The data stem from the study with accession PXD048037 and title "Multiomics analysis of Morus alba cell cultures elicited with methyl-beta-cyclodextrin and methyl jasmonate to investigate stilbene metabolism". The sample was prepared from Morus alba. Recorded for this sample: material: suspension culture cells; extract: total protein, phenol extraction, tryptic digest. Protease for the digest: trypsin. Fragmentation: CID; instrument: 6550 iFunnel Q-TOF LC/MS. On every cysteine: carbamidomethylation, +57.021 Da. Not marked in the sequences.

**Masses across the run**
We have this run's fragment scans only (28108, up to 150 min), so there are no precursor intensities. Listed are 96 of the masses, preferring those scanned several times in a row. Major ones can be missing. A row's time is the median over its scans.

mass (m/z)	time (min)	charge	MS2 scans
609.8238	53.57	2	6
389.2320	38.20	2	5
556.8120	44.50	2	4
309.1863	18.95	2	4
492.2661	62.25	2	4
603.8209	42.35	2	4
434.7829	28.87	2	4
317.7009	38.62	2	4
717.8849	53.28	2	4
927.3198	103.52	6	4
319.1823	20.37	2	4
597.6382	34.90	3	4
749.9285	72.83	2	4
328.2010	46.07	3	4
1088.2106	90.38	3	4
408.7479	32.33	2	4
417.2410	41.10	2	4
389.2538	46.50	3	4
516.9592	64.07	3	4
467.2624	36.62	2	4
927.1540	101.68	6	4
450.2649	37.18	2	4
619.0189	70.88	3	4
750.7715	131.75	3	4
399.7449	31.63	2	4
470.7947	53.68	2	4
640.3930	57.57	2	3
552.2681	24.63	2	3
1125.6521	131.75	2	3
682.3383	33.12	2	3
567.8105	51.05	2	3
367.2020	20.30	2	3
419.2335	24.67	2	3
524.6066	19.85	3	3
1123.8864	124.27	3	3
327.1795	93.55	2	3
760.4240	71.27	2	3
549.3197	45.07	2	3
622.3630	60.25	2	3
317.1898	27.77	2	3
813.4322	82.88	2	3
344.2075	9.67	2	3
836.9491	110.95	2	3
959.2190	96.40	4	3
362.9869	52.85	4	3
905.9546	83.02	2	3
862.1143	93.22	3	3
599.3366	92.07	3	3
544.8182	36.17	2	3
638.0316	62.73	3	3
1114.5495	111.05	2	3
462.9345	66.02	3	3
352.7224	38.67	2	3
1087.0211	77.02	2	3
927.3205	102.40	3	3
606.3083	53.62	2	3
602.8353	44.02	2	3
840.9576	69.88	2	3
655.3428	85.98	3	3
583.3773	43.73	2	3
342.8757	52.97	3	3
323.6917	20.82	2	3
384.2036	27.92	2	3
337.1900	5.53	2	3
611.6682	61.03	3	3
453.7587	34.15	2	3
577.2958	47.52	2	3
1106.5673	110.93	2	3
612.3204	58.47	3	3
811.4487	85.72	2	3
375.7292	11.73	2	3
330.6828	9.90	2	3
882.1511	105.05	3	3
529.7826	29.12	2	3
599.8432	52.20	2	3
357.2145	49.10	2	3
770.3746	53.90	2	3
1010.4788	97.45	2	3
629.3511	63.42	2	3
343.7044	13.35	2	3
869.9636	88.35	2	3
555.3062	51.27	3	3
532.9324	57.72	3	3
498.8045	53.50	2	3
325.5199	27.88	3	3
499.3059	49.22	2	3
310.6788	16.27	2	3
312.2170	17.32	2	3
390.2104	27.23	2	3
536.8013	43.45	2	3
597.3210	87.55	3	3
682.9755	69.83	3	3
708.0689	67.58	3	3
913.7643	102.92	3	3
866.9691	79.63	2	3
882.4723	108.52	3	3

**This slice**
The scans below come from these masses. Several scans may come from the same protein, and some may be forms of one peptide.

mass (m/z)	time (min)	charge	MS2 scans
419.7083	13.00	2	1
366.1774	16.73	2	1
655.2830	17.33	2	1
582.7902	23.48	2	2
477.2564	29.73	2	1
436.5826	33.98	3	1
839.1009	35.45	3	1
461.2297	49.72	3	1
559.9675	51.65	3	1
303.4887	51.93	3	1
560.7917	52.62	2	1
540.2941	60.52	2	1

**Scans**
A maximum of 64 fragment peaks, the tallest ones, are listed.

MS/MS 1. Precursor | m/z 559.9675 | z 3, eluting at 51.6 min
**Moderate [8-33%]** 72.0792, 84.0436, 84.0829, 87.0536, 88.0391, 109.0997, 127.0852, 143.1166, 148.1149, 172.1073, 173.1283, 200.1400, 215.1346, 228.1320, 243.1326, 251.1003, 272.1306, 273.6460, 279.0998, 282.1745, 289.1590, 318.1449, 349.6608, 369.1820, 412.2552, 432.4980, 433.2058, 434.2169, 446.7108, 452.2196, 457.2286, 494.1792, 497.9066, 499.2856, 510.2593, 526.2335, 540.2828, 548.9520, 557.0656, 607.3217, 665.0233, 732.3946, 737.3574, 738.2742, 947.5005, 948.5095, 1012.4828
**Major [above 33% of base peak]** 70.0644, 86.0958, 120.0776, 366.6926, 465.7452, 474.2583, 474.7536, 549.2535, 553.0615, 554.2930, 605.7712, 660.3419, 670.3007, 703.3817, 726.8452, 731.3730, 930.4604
Fragment assignments:
70.06	Imm-P
84.04	Imm-E-H2O
86.10	Imm-L/I
87.05	Imm-N
120.08	Imm-F
272.13	y(2)-NH3
289.16	y(2)
369.18	y(5)++
452.22	y(3)
465.75	y(7)-NH3++
474.26	y(7)++
554.29	parent-NH3+++
660.34	b(5)
703.38	a(6)
731.37	b(6)
737.36	y(5)
930.46	y(7)-NH3
947.50	y(7)
948.51	y(7) M+1
Interpretation: RFELNAPLNK[+43.0058]YNR
Reliability: 40%
Next best: none close
Protein: Putative 12-oxophytodienoate reductase 11 (L484_014299, W9S0R4, Morus notabilis), if the peptide is right

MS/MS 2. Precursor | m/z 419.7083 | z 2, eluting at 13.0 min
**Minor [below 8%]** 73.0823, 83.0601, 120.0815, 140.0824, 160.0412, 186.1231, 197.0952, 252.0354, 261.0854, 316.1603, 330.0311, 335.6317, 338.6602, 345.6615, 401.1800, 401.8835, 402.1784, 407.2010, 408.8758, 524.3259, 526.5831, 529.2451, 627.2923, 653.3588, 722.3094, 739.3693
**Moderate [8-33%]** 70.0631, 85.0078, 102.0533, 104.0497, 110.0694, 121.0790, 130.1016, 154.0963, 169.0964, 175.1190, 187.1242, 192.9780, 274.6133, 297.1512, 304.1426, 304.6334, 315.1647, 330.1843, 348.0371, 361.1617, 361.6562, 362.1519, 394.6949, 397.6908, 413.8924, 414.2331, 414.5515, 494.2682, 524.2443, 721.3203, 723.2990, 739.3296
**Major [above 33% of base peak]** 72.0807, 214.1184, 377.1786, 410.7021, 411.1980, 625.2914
Fragment assignments:
72.08	Imm-V
120.08	Imm-F
175.12	y(1)
186.12	a(2)
197.10	b(2)-NH3
214.12	b(2)
297.15	b(3)-H2O
304.14	y(5)-H2O++
304.63	y(5)-NH3++
315.16	b(3)
361.16	y(6)-H2O++
361.66	y(6)-NH3++
377.18	y(3)
410.70	parent-H2O++
411.20	parent-NH3++
524.24	y(4)
625.29	y(5)
721.32	y(6)-H2O
722.31	y(6)-NH3
739.33	y(6)
Interpretation: VNTFSDR
Reliability: 95%
Next best: none close
Protein: GBF-interacting protein 1 N-terminal domain-containing protein (L484_013447, W9QL32, Morus notabilis)

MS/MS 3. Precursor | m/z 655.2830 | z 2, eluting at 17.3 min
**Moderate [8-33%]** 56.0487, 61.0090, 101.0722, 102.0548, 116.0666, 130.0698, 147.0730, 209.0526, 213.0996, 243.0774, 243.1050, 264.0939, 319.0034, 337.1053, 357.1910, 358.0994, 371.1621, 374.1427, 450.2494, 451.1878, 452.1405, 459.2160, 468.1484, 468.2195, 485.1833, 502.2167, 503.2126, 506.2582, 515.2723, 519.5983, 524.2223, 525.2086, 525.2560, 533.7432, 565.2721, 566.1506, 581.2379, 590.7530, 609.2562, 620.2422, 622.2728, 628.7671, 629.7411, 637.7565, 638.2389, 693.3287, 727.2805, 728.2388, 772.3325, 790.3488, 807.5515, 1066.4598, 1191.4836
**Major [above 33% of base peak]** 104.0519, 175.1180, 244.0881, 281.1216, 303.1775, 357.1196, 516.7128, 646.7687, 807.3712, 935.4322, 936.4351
Fragment assignments:
101.07	Imm-Q
102.05	a(1)
104.05	Imm-M
175.12	y(1)
244.09	b(2)
303.18	y(2)
357.12	b(3)-H2O
450.25	y(3)
459.22	y(7)-H2O++
468.22	y(7)++
485.18	b(4)-H2O
533.74	y(8)++
565.27	y(4)
590.75	y(9)++
646.77	parent-NH3++
693.33	y(5)
727.28	b(6)-H2O
790.35	y(6)-NH3
807.37	y(6)
935.43	y(7)
936.44	y(7) M+1
1066.46	y(8)
Interpretation: ENMQNQDFQR
Reliability: 99%
Next best: none close
Protein: MORF/ORRM1/DAG-like MORF domain-containing protein (L484_018677, W9S797, Morus notabilis)

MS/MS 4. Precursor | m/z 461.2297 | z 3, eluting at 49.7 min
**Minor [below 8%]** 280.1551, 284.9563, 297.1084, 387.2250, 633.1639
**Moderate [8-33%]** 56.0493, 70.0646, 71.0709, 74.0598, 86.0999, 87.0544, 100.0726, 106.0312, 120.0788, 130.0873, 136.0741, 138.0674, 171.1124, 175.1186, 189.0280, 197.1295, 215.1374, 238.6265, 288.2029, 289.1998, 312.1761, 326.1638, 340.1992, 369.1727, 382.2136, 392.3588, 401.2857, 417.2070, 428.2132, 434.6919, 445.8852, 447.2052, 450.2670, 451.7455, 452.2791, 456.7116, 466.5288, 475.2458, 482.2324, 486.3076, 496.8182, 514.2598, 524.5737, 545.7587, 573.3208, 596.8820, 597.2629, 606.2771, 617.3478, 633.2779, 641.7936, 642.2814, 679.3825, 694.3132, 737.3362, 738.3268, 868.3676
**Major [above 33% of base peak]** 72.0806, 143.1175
Fragment assignments:
72.08	Imm-V
74.06	Imm-T
120.08	Imm-F
136.07	Imm-Y
143.12	a(2)
171.11	b(2)
175.12	y(1)
312.18	y(2)
369.17	y(5)++
434.69	y(6)++
475.25	y(3)
482.23	y(7)-H2O++
597.26	y(9)-H2O++
606.28	y(9)++
633.28	y(10)-NH3++
641.79	y(10)++
737.34	y(5)
868.37	y(6)
Interpretation: VAETLMFDYHR
Reliability: 90%
Next best: none close
Protein: UDP-glucuronate decarboxylase (L484_026338, W9R8F1, Morus notabilis)

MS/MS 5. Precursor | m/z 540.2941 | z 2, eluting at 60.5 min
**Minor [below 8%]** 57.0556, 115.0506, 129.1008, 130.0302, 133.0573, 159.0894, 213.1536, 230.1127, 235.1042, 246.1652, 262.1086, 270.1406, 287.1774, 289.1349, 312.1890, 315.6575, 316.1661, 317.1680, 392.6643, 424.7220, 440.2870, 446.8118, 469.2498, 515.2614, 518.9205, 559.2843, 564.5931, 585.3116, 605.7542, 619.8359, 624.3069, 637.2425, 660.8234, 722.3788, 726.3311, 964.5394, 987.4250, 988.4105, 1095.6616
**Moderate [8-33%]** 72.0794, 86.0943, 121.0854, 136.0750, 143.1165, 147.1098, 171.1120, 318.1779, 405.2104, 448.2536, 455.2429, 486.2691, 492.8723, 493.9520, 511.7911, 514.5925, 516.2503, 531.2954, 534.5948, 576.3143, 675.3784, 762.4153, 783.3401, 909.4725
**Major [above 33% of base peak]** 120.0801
Fragment assignments:
72.08	Imm-V
86.09	Imm-L/I
120.08	Imm-F
121.09	Imm-F M+1
129.10	y(1)-H2O
143.12	a(2)
171.11	b(2)
235.10	internal FS
318.18	b(3)
405.21	b(4)
448.25	y(4)
455.24	y(8)++
486.27	b(5)-H2O
511.79	y(9)++
531.30	parent-H2O++
559.28	y(5)-NH3
576.31	y(5)
675.38	y(6)
762.42	y(7)
909.47	y(8)
Interpretation: GLFSVQPGFK
Reliability: 90%
Next best: none close
Protein: RNA-binding protein with multiple splicing 2 (L484_004984, W9SH25, Morus notabilis)

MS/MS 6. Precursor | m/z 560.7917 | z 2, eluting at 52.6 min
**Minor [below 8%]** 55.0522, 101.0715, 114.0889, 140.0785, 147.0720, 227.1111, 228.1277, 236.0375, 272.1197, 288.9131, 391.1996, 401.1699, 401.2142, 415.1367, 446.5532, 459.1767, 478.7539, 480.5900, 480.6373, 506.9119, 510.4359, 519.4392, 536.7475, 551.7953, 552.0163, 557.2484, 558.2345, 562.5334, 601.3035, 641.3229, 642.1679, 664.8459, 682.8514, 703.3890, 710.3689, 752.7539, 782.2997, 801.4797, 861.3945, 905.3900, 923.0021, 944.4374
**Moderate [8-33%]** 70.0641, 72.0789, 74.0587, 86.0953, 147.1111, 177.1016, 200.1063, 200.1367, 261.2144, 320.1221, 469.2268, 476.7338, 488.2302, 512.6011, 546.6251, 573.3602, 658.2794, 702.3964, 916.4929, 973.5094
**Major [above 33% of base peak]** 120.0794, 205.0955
Fragment assignments:
72.08	Imm-V
86.10	Imm-L/I
120.08	Imm-F
147.11	y(1)
177.10	a(2)
205.10	b(2)
320.12	b(3)
478.75	y(9)-NH3++
551.80	parent-H2O++
573.36	y(5)
702.40	y(6)
801.48	y(7)
861.39	b(8)
916.49	y(8)
973.51	y(9)
Interpretation: FGDVEDVVIK
Reliability: 90%
Next best: none close
Protein: DnaJ homolog subfamily C member 17 (L484_006063, W9QWU0, Morus notabilis)

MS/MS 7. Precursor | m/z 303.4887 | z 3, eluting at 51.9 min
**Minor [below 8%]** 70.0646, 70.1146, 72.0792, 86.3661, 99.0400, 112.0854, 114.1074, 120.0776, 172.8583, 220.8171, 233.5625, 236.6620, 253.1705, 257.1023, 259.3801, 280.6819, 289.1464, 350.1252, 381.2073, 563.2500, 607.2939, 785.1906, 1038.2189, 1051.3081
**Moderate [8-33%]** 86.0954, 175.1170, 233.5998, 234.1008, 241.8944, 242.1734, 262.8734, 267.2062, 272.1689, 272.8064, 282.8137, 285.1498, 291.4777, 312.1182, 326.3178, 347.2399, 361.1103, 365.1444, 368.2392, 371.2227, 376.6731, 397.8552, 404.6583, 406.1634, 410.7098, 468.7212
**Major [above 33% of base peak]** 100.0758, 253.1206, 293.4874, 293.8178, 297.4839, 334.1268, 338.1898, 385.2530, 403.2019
Fragment assignments: none
Interpretation: unknown

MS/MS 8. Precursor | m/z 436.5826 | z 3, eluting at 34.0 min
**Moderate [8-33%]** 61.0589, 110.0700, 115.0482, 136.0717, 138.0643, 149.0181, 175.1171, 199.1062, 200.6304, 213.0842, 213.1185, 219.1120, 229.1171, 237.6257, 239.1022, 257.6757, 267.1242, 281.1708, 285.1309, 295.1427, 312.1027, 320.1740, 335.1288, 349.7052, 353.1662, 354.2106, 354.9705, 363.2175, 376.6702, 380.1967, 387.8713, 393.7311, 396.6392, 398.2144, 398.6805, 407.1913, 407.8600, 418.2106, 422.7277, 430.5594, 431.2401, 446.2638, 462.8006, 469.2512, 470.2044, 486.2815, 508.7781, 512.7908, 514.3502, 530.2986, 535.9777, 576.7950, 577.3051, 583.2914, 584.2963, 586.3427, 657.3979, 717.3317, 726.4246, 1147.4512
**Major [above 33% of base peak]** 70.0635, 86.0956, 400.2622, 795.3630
Fragment assignments:
70.06	Imm-P
86.10	Imm-L/I
110.07	Imm-H
175.12	y(1)
267.12	b(2)-H2O
285.13	b(2)
354.21	y(6)-H2O++
363.22	y(6)++
398.21	b(3)
400.26	y(3)
469.25	b(4)
583.29	b(5)
795.36	b(7)
Interpretation: HFLANPDLPKR
Reliability: 90%
Next best: none close
Protein: Putative 12-oxophytodienoate reductase 11 (L484_014299, W9S0R4, Morus notabilis)

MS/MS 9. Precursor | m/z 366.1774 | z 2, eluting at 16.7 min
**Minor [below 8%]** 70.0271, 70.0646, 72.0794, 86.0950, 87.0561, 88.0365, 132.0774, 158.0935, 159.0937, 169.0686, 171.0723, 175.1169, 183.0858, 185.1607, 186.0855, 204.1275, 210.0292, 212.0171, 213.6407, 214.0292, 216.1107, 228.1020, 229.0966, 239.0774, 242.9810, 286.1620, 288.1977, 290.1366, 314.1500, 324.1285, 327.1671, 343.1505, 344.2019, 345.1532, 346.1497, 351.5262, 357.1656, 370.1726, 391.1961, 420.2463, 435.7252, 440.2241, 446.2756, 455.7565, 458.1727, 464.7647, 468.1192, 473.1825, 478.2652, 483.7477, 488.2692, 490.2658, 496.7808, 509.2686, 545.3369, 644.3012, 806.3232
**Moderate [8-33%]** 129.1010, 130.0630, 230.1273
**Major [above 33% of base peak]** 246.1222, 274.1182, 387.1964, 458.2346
Fragment assignments: none
Interpretation: no reliable match

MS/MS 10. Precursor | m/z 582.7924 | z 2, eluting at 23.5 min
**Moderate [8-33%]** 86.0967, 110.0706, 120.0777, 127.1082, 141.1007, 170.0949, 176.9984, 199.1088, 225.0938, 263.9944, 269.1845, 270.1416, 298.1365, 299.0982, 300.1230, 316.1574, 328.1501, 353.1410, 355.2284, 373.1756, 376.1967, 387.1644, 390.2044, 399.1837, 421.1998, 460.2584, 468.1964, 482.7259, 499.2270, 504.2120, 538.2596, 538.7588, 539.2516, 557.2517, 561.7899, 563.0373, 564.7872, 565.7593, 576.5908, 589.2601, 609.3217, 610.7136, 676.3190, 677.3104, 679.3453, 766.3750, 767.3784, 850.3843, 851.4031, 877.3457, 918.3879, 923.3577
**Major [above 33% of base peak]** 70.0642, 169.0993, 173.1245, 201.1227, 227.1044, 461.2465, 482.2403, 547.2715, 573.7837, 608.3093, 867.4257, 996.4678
Fragment assignments:
86.10	Imm-L/I
110.07	Imm-H
201.12	b(2)
373.18	y(6)-H2O++
376.20	y(3)
482.24	y(8)++
539.25	y(4)
573.78	parent-NH3++
676.32	y(5)
850.38	y(7)
Interpretation: SLLSSHYSNR with an M+1 precursor
Reliability: 55%
Next best: none close
Protein: GBF-interacting protein 1 N-terminal domain-containing protein (L484_013447, W9QL32, Morus notabilis), if the peptide is right

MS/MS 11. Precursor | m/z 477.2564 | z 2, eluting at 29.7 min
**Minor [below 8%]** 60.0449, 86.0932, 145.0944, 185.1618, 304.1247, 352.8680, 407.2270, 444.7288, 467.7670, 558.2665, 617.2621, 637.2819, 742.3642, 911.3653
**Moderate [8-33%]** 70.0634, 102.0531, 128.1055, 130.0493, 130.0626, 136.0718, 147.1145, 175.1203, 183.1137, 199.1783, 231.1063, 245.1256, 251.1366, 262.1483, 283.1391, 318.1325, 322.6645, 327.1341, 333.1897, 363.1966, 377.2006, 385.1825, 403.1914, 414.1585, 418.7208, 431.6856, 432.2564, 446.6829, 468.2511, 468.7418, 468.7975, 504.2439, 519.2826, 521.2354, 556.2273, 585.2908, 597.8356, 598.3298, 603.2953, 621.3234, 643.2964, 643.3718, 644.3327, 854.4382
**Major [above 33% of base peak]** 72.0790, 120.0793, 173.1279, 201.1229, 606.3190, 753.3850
Fragment assignments:
60.04	Imm-S
72.08	Imm-V
120.08	Imm-F
173.13	a(2)
175.12	y(1)
183.11	b(2)-H2O
201.12	b(2)
245.13	y(2)-NH3
262.15	y(2)
333.19	y(3)
377.20	y(7)++
418.72	y(8)-H2O++
432.26	y(4)
468.25	parent-H2O++
468.74	parent-NH3++
504.24	b(5)-H2O
519.28	y(5)
606.32	y(6)
621.32	b(6)
753.39	y(7)
854.44	y(8)
Interpretation: VTFSSVASR
Reliability: 99%
Next best: none close
Protein: GBF-interacting protein 1 N-terminal domain-containing protein (L484_013447, W9QL32, Morus notabilis)

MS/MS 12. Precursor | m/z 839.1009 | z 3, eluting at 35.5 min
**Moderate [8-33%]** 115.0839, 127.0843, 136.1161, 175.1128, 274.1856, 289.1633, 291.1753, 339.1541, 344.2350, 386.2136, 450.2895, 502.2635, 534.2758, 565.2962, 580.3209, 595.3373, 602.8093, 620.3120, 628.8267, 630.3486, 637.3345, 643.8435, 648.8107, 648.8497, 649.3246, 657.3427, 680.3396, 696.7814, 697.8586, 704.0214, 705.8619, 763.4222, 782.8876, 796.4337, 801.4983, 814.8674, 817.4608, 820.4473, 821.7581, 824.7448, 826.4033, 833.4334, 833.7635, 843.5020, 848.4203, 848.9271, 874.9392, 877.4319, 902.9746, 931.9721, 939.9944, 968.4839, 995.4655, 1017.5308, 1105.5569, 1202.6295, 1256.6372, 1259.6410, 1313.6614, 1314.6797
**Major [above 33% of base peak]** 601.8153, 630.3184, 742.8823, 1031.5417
Fragment assignments:
289.16	y(2)
386.21	y(3)
450.29	b(4)
580.32	y(5)
601.82	y(12)++
620.31	y(6)-NH3
628.83	b(12)++
630.32	y(13)++
637.33	y(6)
657.34	b(13)++
705.86	b(14)++
742.88	y(15)++
763.42	b(7)
782.89	b(16)++
820.45	b(8)
826.40	b(17)++
833.43	parent-NH3+++
833.76	parent-NH3+++ M+1
848.42	y(17)++
848.93	y(17)++ M+1
874.94	b(18)-NH3++
939.99	b(19)++
968.48	b(20)++
1031.54	b(10)
1105.56	y(11)
1202.63	y(12)
1256.64	b(12)
1259.64	y(13)
1313.66	b(13)
Interpretation: RPPVQNAGPNPQGPPGSNIGPPPNR
Reliability: 99%
Next best: none close
Protein: MORF/ORRM1/DAG-like MORF domain-containing protein (L484_018677, W9S797, Morus notabilis)

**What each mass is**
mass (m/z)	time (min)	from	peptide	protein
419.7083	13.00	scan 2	VNTFSDR	GBF-interacting protein 1 N-terminal domain-containing protein (W9QL32)
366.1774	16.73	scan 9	no label	-
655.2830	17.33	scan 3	ENMQNQDFQR	MORF/ORRM1/DAG-like MORF domain-containing protein (W9S797)
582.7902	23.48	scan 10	SLLSSHYSNR with an M+1 precursor (uncertain)	GBF-interacting protein 1 N-terminal domain-containing protein (W9QL32), if the peptide is right
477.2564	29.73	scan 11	VTFSSVASR	GBF-interacting protein 1 N-terminal domain-containing protein (W9QL32)
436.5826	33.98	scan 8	HFLANPDLPKR	Putative 12-oxophytodienoate reductase 11 (W9S0R4)
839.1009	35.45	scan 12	RPPVQNAGPNPQGPPGSNIGPPPNR	MORF/ORRM1/DAG-like MORF domain-containing protein (W9S797)
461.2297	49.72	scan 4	VAETLMFDYHR	UDP-glucuronate decarboxylase (W9R8F1)
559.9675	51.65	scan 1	RFELNAPLNK[+43.0058]YNR (only a guess)	Putative 12-oxophytodienoate reductase 11 (W9S0R4), if the peptide is right
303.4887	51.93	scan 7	no label	-
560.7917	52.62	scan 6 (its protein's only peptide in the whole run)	FGDVEDVVIK	DnaJ homolog subfamily C member 17 (W9QWU0) (rests on one peptide)
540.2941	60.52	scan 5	GLFSVQPGFK	RNA-binding protein with multiple splicing 2 (W9SH25)

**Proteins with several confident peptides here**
- Scans 2 and 11: 2 peptides of GBF-interacting protein 1 N-terminal domain-containing protein (L484_013447, W9QL32, Morus notabilis). These scans cover residues 96-102 and 214-222 of its 854 residues. Scan 10 may belong here too.
- Scans 3 and 12: 2 peptides of MORF/ORRM1/DAG-like MORF domain-containing protein (L484_018677, W9S797, Morus notabilis). These scans cover residues 234-243 and 281-305 of its 462 residues.